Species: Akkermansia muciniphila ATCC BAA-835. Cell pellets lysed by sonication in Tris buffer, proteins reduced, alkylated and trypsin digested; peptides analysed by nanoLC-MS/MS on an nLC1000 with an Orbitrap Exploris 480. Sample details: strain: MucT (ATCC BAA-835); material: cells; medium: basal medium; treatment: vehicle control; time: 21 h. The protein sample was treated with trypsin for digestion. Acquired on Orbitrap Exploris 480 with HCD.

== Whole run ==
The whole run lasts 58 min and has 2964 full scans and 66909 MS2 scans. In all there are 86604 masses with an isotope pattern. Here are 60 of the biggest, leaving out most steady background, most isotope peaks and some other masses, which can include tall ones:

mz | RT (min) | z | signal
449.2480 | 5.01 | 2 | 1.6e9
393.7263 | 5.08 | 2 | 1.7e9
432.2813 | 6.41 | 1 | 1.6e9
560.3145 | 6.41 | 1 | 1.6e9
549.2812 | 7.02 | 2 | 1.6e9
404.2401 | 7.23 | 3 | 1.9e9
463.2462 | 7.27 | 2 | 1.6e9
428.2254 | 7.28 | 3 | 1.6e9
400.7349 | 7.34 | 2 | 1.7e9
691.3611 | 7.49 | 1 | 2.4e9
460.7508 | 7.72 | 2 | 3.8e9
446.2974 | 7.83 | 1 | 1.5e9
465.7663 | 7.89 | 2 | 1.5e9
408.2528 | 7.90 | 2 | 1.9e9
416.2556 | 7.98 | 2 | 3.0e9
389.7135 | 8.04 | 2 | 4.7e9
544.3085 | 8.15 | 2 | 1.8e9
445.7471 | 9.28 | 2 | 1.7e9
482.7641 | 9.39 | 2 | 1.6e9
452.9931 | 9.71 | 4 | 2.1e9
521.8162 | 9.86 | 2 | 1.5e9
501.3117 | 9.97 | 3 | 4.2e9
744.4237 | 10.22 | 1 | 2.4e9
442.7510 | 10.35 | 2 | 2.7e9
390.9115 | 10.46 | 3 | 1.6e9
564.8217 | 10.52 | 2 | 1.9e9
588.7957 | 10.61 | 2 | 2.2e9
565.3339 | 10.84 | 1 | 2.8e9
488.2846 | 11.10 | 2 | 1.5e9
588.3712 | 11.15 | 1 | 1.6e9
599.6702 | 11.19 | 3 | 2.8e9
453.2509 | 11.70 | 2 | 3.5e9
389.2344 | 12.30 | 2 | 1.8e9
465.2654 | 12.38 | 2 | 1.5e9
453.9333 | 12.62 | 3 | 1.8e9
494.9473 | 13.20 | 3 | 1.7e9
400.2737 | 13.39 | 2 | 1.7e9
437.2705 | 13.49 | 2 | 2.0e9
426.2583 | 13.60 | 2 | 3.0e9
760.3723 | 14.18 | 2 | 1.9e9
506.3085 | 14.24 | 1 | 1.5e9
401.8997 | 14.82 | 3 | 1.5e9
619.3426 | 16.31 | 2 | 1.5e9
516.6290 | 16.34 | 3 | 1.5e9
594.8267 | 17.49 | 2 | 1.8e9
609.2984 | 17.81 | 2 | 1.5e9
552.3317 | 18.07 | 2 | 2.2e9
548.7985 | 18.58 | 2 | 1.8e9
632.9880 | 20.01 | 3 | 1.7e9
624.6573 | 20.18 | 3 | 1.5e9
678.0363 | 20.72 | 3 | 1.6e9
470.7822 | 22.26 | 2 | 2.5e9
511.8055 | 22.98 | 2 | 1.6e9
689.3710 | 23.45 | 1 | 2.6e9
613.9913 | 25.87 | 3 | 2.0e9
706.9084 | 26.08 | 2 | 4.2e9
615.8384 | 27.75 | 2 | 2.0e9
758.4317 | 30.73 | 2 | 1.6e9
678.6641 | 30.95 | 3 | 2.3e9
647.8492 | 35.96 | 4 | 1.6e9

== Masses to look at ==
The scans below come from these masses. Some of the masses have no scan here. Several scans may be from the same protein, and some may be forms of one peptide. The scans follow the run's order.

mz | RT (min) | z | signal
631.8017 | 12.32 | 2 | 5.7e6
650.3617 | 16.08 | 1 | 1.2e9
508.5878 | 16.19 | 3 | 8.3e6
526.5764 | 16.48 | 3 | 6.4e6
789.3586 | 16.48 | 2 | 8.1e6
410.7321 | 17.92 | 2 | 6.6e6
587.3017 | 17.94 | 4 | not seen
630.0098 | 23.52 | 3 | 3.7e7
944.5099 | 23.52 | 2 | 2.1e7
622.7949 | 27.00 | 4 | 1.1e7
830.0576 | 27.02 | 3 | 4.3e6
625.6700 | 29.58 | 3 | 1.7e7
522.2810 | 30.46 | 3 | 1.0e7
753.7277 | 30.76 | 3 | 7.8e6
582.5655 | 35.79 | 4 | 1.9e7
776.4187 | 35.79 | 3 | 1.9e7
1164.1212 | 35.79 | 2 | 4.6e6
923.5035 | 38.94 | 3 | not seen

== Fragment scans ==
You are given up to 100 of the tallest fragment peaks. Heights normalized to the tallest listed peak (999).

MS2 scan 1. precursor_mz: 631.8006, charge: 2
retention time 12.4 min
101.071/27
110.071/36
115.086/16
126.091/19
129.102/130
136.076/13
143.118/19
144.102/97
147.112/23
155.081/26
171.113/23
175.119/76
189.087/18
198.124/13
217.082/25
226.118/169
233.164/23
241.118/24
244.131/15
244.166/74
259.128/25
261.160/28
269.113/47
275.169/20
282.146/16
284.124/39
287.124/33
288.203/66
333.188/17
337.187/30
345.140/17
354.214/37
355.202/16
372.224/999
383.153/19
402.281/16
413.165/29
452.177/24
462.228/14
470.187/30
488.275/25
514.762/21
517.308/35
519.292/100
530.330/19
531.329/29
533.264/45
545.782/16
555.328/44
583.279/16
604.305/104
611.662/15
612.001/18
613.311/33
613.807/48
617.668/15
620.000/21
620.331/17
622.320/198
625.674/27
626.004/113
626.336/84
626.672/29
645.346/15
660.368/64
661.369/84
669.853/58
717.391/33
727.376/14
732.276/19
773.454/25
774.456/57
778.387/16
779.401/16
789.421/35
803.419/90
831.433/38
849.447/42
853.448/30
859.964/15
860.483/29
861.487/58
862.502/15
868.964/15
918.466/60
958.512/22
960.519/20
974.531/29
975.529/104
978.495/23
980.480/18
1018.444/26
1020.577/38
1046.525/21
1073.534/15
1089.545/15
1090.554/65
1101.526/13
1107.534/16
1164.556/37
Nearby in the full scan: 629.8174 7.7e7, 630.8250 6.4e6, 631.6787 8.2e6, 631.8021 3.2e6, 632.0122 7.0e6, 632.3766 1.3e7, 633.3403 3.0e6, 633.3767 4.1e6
ID: SEQSNLAAETGR
How sure: fairly confident, 90%
Interpreted peaks:
  101.07 Q immonium
  175.12 y1
  189.09 a2
  217.08 b2
  333.19 y3
  345.14 b3
  462.23 y4
  514.76 y10-H2O^2
  533.26 y5
  604.31 y6
  717.39 y7
  831.43 y8
  918.47 y9
  1046.53 y10

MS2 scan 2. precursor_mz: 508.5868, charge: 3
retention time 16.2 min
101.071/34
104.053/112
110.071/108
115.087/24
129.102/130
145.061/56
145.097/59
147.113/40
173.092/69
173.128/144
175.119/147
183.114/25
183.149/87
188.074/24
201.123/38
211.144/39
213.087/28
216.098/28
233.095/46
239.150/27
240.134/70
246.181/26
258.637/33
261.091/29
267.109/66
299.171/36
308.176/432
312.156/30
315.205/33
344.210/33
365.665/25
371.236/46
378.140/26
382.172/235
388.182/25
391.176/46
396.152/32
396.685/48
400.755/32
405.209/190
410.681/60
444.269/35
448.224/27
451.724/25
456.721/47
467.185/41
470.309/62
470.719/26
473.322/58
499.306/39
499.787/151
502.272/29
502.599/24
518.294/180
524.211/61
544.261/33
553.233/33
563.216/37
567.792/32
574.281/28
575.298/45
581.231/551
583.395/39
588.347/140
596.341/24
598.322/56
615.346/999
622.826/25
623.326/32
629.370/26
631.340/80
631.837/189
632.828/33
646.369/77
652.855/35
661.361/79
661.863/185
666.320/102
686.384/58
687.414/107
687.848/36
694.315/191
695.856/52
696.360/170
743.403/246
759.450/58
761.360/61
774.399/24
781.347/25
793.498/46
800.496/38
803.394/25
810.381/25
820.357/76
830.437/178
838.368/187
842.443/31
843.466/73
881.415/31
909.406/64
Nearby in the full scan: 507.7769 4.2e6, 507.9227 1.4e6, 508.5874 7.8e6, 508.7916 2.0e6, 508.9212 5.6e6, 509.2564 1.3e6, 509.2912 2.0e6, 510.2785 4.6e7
ID: HEEAGGLSGAPLTER
How sure: confident, 99%
Interpreted peaks:
  110.07 H immonium
  145.06 int. SG
  173.13 int. LS-CO
  175.12 y1
  183.11 int. LS-H2O
  183.15 int. PL-CO
  201.12 int. LS
  211.14 int. PL
  216.10 int. SGA
  267.11 b2
  299.17 y5-H2O^2
  308.18 y5^2
  378.14 b3-H2O
  382.17 b8-H2O^2
  388.18 y3-NH3
  391.18 b8^2
  396.15 b3
  405.21 y3
  410.68 b9-H2O^2
  467.19 b4
  518.29 y4
  524.21 b5
  553.23 a6
  563.22 b6-H2O
  581.23 b6
  598.32 y5-NH3
  615.35 y5
  666.32 b14-H2O^2
  686.38 y6
  694.32 b7
  743.40 y7
  781.35 b8
  820.36 b9-H2O
  830.44 y8
  838.37 b9
  881.42 a10
  909.41 b10

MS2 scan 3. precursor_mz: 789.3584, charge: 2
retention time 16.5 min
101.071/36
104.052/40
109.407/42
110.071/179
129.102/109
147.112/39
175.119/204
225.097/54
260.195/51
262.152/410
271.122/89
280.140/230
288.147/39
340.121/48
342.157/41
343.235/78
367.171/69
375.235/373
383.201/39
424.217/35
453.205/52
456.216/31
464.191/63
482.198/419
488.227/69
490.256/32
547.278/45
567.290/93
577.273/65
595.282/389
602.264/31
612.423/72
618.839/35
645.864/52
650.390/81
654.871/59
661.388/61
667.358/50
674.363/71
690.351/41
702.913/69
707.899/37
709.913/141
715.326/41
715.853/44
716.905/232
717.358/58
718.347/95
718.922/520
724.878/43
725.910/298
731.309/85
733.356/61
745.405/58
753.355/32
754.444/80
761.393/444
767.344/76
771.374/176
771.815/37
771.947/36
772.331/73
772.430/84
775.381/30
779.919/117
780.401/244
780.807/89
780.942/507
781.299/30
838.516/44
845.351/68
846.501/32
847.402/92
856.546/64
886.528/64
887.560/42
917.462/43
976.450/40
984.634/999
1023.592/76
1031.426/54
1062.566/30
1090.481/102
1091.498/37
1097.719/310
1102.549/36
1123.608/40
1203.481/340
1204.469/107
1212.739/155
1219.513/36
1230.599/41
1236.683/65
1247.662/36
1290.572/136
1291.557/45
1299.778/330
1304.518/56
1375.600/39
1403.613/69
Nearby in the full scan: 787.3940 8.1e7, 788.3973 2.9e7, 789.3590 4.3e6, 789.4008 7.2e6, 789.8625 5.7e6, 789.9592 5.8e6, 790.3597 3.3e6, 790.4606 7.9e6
ID: MRAENENWGDTVR
How sure: confident, 99%
Interpreted peaks:
  104.05 M immonium
  175.12 y1
  271.12 b2-NH3
  288.15 b2
  342.16 b3-NH3
  375.24 y3
  488.23 b4
  490.26 y4
  547.28 y5
  602.26 b5
  715.33 y12-NH3^2
  731.31 b6
  733.36 y6
  845.35 b7
  847.40 y7
  976.45 y8
  1031.43 b8
  1090.48 y9
  1203.48 b10
  1219.51 y10
  1290.57 y11
  1304.52 b11
  1375.60 a12
  1403.61 b12
Probable co-eluting peptide: AAHSDIPFKRLPVK/2 at m/z 789.96, with y1 147.11, b3 280.14, b4 367.17, b5 482.20, b6 595.28, y8 984.63, y10 1212.74, b11 1236.68, y11 1299.78

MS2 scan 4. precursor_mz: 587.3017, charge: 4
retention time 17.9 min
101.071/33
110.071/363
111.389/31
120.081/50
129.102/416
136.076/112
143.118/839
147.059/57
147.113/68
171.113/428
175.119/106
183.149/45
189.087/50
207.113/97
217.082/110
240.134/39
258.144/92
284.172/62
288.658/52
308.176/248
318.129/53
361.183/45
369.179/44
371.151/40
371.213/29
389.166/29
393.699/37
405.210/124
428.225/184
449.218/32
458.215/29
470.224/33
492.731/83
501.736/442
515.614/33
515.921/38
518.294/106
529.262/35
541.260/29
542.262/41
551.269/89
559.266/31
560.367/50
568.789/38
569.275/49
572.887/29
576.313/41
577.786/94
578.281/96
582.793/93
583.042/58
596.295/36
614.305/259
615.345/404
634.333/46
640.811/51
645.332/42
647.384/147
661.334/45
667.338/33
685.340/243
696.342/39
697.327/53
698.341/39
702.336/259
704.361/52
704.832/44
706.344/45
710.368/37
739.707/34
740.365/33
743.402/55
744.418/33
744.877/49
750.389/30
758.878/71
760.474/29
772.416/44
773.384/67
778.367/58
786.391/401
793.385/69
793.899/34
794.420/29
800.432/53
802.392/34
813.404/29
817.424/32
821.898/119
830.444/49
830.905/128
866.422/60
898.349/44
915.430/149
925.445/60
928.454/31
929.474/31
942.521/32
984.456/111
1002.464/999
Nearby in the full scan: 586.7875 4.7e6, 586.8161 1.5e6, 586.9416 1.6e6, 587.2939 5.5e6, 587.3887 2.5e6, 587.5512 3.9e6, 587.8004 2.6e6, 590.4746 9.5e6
Compared with scan 2, the neutral mass is about 822.44 Da heavier. Recurring here: scan 2's y1, y3, y4, y5, y5^2, y7 and y8. Moved by the same mass, divided by the ion's charge: scan 2's b8^2 to 802.39 (b16^2 here).
ID: VGVEANPRHEEAGGLSGAPLTER
How sure: fairly confident, 90%
Interpreted peaks:
  110.07 H immonium
  129.10 a2
  175.12 y1
  240.13 int. GLS-H2O
  258.14 int. GLS
  308.18 y5^2
  405.21 y3
  518.29 y4
  582.79 precursor-H2O^4
  583.04 precursor-NH3^4
  615.35 y5
  667.34 b7
  685.34 y14-NH3^2
  702.34 b14^2
  743.40 y7
  758.88 b15^2
  793.39 b16-H2O^2
  802.39 b16^2
  813.40 y8-NH3
  821.90 b17-H2O^2
  830.44 y8
  830.91 b17^2
  866.42 b18^2

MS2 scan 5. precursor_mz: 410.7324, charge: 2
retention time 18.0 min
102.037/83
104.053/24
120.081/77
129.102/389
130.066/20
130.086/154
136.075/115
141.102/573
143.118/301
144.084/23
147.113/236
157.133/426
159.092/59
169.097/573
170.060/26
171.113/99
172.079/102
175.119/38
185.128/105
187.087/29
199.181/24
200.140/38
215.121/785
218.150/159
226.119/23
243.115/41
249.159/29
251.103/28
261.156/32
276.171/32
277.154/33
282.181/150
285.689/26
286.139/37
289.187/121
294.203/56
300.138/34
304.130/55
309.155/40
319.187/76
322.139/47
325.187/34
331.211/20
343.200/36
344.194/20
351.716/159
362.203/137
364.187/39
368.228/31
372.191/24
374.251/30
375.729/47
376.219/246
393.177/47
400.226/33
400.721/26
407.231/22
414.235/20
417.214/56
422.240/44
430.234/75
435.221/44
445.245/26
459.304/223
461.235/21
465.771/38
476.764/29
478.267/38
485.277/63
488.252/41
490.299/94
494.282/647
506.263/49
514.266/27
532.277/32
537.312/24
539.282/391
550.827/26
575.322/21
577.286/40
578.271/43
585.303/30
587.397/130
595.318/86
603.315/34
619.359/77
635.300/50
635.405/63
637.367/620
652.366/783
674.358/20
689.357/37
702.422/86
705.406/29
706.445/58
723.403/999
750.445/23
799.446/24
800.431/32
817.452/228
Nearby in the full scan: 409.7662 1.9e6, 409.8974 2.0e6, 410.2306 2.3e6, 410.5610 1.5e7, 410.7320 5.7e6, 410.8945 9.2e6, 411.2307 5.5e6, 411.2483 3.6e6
ID: PALYSAAK
How sure: confident, 99%
Interpreted peaks:
  129.10 y1-H2O
  130.09 y1-NH3
  136.08 Y immonium
  141.10 a2
  147.11 y1
  157.13 int. AL-CO
  169.10 b2
  185.13 int. AL
  200.14 y2-H2O
  218.15 y2
  249.16 int. LY-CO
  251.10 int. YS
  277.15 int. LY
  282.18 b3
  289.19 y3
  304.13 int. YSA-H2O
  322.14 int. YSA
  362.20 y7^2
  364.19 int. LYS
  376.22 y4
  393.18 int. YSAA
  435.22 int. ALYS
  445.25 b4
  514.27 b5-H2O
  532.28 b5
  539.28 y5
  575.32 a6
  585.30 b6-H2O
  603.32 b6
  652.37 y6
  723.40 y7

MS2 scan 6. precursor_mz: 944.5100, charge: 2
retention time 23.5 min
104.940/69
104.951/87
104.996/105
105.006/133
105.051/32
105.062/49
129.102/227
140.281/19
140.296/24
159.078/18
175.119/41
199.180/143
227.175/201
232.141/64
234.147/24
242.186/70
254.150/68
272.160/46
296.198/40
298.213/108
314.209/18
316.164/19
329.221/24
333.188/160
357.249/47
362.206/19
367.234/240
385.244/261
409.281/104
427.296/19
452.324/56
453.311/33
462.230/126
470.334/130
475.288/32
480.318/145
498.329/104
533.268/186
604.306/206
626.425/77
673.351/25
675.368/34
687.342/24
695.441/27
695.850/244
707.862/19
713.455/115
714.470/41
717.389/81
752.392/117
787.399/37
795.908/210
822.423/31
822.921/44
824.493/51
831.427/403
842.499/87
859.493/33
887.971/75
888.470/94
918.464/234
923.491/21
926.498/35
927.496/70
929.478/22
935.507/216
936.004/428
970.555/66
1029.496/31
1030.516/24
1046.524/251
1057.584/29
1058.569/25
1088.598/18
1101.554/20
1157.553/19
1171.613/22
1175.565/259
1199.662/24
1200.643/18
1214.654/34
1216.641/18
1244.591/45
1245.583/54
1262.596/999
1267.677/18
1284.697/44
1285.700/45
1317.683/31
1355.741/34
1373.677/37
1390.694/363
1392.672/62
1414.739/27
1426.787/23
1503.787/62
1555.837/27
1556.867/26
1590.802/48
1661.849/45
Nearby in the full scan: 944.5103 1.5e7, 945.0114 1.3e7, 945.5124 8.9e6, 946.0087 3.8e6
Compared with scan 1, this peptide measures about 625.42 Da heavier. Shared peaks include that scan's y3, y4, y5, y6, y7, y8, y9 and y10. Moved by the same mass: scan 1's b2 to 842.50 (b8 here), b3 to 970.56 (b9 here).
ID: LLASLKSEQSNLAAETGR
How sure: confident, 99%
Interpreted peaks:
  159.08 int. AS
  175.12 y1
  199.18 a2
  227.18 b2
  232.14 y2
  242.19 int. LK
  254.15 int. LAS-H2O
  272.16 int. LAS
  298.21 b3
  316.16 y3-NH3
  329.22 int. SLK
  333.19 y3
  357.25 a4
  367.23 b4-H2O
  385.24 b4
  462.23 y4
  470.33 a5
  480.32 b5-H2O
  498.33 b5
  533.27 y5
  604.31 y6
  626.43 b6
  687.34 y13-NH3^2
  695.44 b7-H2O
  695.85 y13^2
  713.46 b7
  717.39 y7
  752.39 y14^2
  787.40 y15-NH3^2
  795.91 y15^2
  822.42 y16-H2O^2
  822.92 y16-NH3^2
  824.49 b8-H2O
  831.43 y8
  842.50 b8
  887.97 y17^2
  888.47 y17^2 iso1
  918.46 y9
  935.51 precursor-H2O^2
  936.00 precursor-NH3^2
  970.56 b9
  1029.50 y10-NH3
  1046.52 y10
  1057.58 b10
  1157.55 y11-H2O
  1175.57 y11
  1244.59 y12-H2O
  1245.58 y12-H2O iso1
  1262.60 y12
  1355.74 b13
  1373.68 y13-NH3
  1390.69 y13
  1426.79 b14
  1503.79 y14
  1555.84 b15
  1590.80 y15
  1661.85 y16
Probable co-eluting peptide: KSDLQTQQTALAELQSK/2 at m/z 945.00, with y2 234.15, y3 362.21, y4 475.29, b6 673.35, y6 675.37, y8 859.49, b9 1030.52, y10 1088.60, b10 1101.55

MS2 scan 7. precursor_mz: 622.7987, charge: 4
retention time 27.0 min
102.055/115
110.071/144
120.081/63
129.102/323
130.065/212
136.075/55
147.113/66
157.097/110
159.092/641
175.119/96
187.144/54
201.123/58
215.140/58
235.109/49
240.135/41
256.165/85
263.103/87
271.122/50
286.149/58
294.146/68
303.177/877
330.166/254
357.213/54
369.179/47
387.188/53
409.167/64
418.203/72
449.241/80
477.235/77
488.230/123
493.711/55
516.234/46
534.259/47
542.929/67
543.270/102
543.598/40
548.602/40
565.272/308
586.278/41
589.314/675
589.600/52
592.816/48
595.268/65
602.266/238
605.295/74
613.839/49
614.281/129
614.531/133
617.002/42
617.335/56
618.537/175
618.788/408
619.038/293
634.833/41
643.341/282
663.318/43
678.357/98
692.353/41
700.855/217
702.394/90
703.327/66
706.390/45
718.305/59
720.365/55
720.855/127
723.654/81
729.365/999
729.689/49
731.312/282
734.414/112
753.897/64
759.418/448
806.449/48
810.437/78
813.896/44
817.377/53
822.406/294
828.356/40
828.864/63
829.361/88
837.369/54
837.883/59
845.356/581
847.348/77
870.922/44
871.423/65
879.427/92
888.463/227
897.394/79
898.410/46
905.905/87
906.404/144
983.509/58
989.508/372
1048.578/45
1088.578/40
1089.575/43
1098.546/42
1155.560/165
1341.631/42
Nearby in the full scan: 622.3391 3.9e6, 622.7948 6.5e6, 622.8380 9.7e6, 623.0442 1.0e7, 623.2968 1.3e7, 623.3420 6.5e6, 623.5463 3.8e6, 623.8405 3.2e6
Relative to scan 3, the neutral mass is about 910.46 Da heavier. Shared peaks include that scan's b4, b5, b6, b7 and y1.
ID: MRAENENWGDTVRNHLFDQR
How sure: fairly confident, 90%
Interpreted peaks:
  102.06 E immonium
  110.07 H immonium
  120.08 F immonium
  159.09 W immonium
  175.12 y1
  201.12 int. TV
  235.11 int. FD-CO
  263.10 int. FD
  271.12 b2-NH3
  286.15 y2-NH3
  303.18 y2
  418.20 y3
  488.23 b4
  548.60 y13^3
  565.27 y4
  592.82 y9^2
  602.27 b5
  618.54 precursor-NH3^4
  618.79 precursor-NH3^4 iso1
  619.04 precursor-NH3^4 iso2
  634.83 y10-NH3^2
  643.34 y10^2
  678.36 y5
  700.86 y11^2
  720.37 y12-H2O^2
  720.86 y12-NH3^2
  729.37 y12^2
  731.31 b6
  813.90 y13-NH3^2
  822.41 y13^2
  828.86 b14-NH3^2
  829.36 b14-NH3^2 iso1
  837.37 b14^2
  845.36 b7
  879.43 y14^2
  897.39 b15-NH3^2
  905.91 b15^2
  906.40 b15^2 iso1

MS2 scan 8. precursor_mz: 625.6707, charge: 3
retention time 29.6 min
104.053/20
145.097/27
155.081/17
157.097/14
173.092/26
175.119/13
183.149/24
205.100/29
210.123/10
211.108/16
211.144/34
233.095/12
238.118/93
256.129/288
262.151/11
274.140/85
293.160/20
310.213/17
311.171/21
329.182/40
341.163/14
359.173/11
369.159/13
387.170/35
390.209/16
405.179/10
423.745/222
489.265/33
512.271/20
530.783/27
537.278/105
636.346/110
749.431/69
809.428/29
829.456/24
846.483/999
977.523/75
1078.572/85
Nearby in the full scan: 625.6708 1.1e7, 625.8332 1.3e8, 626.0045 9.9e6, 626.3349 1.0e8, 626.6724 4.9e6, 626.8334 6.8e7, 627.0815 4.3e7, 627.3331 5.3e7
ID: SGLSSLTEEEREILRR
How sure: tentative, 60%
Interpreted peaks:
  175.12 y1
  809.43 y13^2
Probable co-eluting peptide: ATTMPLVFQSR/2 at m/z 625.83, with b2 173.09, y2 262.15, b3 274.14, y3 390.21, b4 405.18, y4 537.28, y5 636.35, y6 749.43, y7 846.48, y8 977.52, y9 1078.57

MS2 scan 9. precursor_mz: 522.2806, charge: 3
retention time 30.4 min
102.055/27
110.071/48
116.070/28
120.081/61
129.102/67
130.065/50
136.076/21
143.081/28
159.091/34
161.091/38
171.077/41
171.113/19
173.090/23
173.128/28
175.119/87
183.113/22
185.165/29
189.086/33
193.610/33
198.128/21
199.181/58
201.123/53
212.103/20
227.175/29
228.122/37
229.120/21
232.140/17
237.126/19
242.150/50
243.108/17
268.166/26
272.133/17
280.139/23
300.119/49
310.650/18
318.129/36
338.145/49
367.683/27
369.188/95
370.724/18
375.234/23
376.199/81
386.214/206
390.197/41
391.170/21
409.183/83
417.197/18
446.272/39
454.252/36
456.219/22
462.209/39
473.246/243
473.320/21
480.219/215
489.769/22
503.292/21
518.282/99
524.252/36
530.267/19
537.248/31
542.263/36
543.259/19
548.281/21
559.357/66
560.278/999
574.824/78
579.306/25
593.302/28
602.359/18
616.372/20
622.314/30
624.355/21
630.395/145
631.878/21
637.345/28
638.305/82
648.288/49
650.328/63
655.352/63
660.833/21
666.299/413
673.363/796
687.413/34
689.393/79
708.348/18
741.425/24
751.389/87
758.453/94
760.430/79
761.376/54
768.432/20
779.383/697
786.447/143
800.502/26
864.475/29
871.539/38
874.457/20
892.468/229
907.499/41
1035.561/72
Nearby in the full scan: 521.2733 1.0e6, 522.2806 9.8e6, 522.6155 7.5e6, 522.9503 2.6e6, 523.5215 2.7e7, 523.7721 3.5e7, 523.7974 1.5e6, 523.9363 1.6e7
ID: STEVIGAFASELKGR
How sure: fairly confident, 90%
Interpreted peaks:
  102.06 E immonium
  120.08 F immonium
  161.09 a2
  171.08 b2-H2O
  175.12 y1
  189.09 b2
  232.14 y2
  300.12 b3-H2O
  318.13 b3
  417.20 b4
  454.25 y8^2
  473.32 y4
  489.77 y9^2
  518.28 y10^2
  574.82 y11^2
  602.36 y5
  624.36 y12^2
  689.39 y6
  760.43 y7
  907.50 y8
  1035.56 y10
Probable co-eluting peptide: EAHAAWLILSSPNR/3 at m/z 522.28, with b3 338.15, y3 386.21, b4 409.18, y4 473.25, b5 480.22, y5 560.28, b6 666.30, y6 673.36, b7 779.38, y7 786.45, b8 892.47

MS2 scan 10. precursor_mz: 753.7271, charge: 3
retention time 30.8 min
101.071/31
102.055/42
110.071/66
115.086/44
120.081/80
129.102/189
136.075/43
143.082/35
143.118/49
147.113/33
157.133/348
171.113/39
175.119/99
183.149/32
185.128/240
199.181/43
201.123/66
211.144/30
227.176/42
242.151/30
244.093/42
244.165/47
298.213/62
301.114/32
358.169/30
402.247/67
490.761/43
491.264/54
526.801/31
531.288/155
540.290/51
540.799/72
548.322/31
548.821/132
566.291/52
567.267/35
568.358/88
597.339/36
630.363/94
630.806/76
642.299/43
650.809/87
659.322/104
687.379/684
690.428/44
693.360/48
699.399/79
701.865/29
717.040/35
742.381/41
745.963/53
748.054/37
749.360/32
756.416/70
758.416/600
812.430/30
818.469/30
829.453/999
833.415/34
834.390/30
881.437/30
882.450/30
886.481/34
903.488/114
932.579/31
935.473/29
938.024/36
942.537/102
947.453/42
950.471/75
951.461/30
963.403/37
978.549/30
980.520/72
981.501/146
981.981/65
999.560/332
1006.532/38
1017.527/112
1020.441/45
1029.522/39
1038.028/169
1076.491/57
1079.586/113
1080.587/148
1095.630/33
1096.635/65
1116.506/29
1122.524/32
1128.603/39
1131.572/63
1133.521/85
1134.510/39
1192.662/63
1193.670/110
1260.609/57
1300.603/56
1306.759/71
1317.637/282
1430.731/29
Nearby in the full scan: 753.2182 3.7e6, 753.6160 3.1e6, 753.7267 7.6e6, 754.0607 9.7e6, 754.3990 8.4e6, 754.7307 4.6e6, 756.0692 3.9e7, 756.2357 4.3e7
ID: AIINRMGFNNEGIAAGVENIR
How sure: confident, 99%
Interpreted peaks:
  102.06 E immonium
  115.09 int. AA-CO
  120.08 F immonium
  143.08 int. AA
  143.12 int. GI-CO
  157.13 a2
  171.11 int. GI
  175.12 y1
  185.13 b2
  199.18 int. II-CO
  227.18 int. II
  242.15 int. GIA
  244.09 int. NE
  298.21 b3
  301.11 int. NEG
  402.25 y3
  531.29 y4
  566.29 b10^2
  568.36 b5
  630.36 y5
  630.81 b11^2
  650.81 b12-NH3^2
  659.32 b12^2
  687.38 y6
  699.40 b6
  742.38 b14-H2O^2
  748.05 precursor-NH3^3
  756.42 b7
  758.42 y7
  812.43 y8-NH3
  829.45 y8
  903.49 b8
  942.54 y9
  999.56 y10
  1017.53 b9
  1029.52 y19-NH3^2
  1038.03 y19^2
  1128.60 y11
  1131.57 b10
  1260.61 b11
  1300.60 b12-NH3
  1317.64 b12
  1430.73 b13

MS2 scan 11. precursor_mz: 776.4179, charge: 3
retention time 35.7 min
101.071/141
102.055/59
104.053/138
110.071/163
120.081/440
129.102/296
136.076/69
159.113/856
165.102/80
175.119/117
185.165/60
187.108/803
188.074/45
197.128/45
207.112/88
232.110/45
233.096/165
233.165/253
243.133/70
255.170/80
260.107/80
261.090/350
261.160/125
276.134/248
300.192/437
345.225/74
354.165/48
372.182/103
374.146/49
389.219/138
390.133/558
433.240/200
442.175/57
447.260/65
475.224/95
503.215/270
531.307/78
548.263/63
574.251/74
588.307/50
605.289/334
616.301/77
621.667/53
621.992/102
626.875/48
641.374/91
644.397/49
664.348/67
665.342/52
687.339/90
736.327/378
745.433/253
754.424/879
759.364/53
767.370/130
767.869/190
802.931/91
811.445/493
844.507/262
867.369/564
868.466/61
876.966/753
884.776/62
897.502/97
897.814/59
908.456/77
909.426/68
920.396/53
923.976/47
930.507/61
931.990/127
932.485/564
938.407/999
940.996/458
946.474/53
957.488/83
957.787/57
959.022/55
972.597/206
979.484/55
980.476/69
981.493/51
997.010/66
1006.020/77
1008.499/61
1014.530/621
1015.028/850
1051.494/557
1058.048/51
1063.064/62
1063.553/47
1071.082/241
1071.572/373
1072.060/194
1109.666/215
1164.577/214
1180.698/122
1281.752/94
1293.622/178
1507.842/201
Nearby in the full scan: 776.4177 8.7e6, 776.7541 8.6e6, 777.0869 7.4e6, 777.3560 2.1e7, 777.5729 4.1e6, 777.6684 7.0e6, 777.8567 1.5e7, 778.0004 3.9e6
ID: SVLFQMNPETAHKVTLWGLR
How sure: confident, 99%
Interpreted peaks:
  101.07 Q immonium
  102.06 E immonium
  104.05 M immonium
  110.07 H immonium
  120.08 F immonium
  159.11 a2
  175.12 y1
  187.11 b2
  232.11 int. QM-CO
  233.17 int. LF-CO
  260.11 int. QM
  261.16 int. LF
  276.13 int. FQ
  300.19 b3
  345.23 y3
  389.22 int. LFQ
  447.26 b4
  531.31 y4
  641.37 y11^2
  644.40 y5
  745.43 y6
  754.42 y13^2
  802.93 y14-NH3^2
  811.45 y14^2
  844.51 y7
  876.97 y15^2
  931.99 y16-H2O^2
  932.49 y16-NH3^2
  941.00 y16^2
  972.60 y8
  1006.02 y17-NH3^2
  1014.53 y17^2
  1015.03 y17^2 iso1
  1071.08 y18^2
  1109.67 y9
  1180.70 y10
  1281.75 y11
  1507.84 y13
Probable co-eluting peptide: MEELLAMMGDGTQK/2 at m/z 777.36, with b2 261.09, b3 390.13, y4 433.24, b4 503.22, y6 605.29, b5 616.30, b6 687.34, y7 736.33, y8 867.37, y9 938.41, y10 1051.49, y11 1164.58, y12 1293.62

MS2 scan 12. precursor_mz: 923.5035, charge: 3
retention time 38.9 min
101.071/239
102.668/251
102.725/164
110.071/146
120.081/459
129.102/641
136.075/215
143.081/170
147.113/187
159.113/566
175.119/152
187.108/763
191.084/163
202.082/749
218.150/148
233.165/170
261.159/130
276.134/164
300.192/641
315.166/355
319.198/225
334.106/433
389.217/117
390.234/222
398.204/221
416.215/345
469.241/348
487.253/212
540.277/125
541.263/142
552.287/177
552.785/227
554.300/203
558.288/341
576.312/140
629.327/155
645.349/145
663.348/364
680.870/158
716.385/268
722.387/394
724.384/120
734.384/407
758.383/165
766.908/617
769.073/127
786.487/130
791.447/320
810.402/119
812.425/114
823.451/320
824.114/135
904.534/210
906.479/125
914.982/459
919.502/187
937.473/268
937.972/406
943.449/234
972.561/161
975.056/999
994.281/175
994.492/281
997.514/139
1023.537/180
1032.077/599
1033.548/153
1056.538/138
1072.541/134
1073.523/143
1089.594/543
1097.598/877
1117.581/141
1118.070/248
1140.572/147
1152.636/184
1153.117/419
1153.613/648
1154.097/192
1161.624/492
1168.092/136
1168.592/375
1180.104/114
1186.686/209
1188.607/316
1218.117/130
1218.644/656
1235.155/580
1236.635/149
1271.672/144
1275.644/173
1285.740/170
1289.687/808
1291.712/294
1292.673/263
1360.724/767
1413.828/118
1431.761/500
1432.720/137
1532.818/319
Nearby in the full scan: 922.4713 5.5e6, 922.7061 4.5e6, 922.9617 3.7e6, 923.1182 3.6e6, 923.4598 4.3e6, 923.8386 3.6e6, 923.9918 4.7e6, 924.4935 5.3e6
Compared with scan 11, the neutral mass is about 441.26 Da heavier. Shared peaks include that scan's b2 and b3. Shifted by that mass, divided by the ion's charge: that scan's y3 to 786.49 (y7 here), y4 to 972.56 (y8 here), y6 to 1186.69 (y10 here), y7 to 1285.74 (y11 here), y13^2 to 975.06 (y17^2 here).
ID: SVLFQMNPETAHKVTLWGLRLAEK
How sure: fairly confident, 90%
Interpreted peaks:
  101.07 Q immonium
  110.07 H immonium
  120.08 F immonium
  129.10 y1-H2O
  147.11 y1
  159.11 a2
  187.11 b2
  300.19 b3
  389.22 int. LFQ
  558.29 b5-NH3
  786.49 y7
  972.56 y8
  975.06 y17^2
  1032.08 y18^2
  1097.60 y19^2
  1152.64 y20-H2O^2
  1153.12 y20-NH3^2
  1153.61 y20-NH3^2 iso1
  1161.62 y20^2
  1186.69 y10
  1235.16 y21^2
  1285.74 y11
  1291.71 y22^2
Probable co-eluting peptide: SNITAAAENAIKSWATAK/2 at m/z 923.99, with b2 202.08, y2 218.15, b3 315.17, y3 319.20, y4 390.23, b4 416.22, b5 487.25, y5 576.31, b7 629.33, y6 663.35, y7 791.45, b10 943.45, b11 1056.54, y11 1218.64, y12 1289.69, y13 1360.72, y14 1431.76

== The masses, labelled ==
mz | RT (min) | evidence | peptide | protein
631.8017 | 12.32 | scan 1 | SEQSNLAAETGR | pyrD
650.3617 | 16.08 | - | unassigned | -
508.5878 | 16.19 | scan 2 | HEEAGGLSGAPLTER | pyrD
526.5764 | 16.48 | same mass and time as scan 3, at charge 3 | MRAENENWGDTVR | Rhomboid family protein (B2UQ86)
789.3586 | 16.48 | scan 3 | MRAENENWGDTVR | Rhomboid family protein (B2UQ86)
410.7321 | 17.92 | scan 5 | PALYSAAK | pyrD
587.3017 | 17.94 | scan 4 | VGVEANPRHEEAGGLSGAPLTER | pyrD
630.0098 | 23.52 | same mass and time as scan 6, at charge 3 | LLASLKSEQSNLAAETGR | pyrD
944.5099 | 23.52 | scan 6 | LLASLKSEQSNLAAETGR | pyrD
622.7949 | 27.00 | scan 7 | MRAENENWGDTVRNHLFDQR | Rhomboid family protein (B2UQ86)
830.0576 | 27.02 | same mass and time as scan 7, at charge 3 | MRAENENWGDTVRNHLFDQR | Rhomboid family protein (B2UQ86)
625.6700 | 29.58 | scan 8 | SGLSSLTEEEREILRR (uncertain) | Rhomboid family protein (B2UQ86), if the peptide is right
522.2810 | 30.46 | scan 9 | STEVIGAFASELKGR | pyrD
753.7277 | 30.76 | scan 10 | AIINRMGFNNEGIAAGVENIR | pyrD
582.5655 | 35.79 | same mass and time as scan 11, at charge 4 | SVLFQMNPETAHKVTLWGLR | pyrD
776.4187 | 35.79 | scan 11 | SVLFQMNPETAHKVTLWGLR | pyrD
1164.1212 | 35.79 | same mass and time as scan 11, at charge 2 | SVLFQMNPETAHKVTLWGLR | pyrD
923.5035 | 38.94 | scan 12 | SVLFQMNPETAHKVTLWGLRLAEK | pyrD

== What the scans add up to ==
- Scans 1, 2, 4, 5, 6, 9, 10, 11 and 12: 9 peptides of Dihydroorotate dehydrogenase (quinone) (pyrD, B2UNA2). These scans cover residues 3-34, 111-131, 197-214 and 256-293 of its 348 residues.
- Scans 3 and 7: 2 peptides of Rhomboid family protein (Amuc_0787, B2UQ86). These scans cover residues 1-20 of its 291 residues. Scan 8 may belong here too.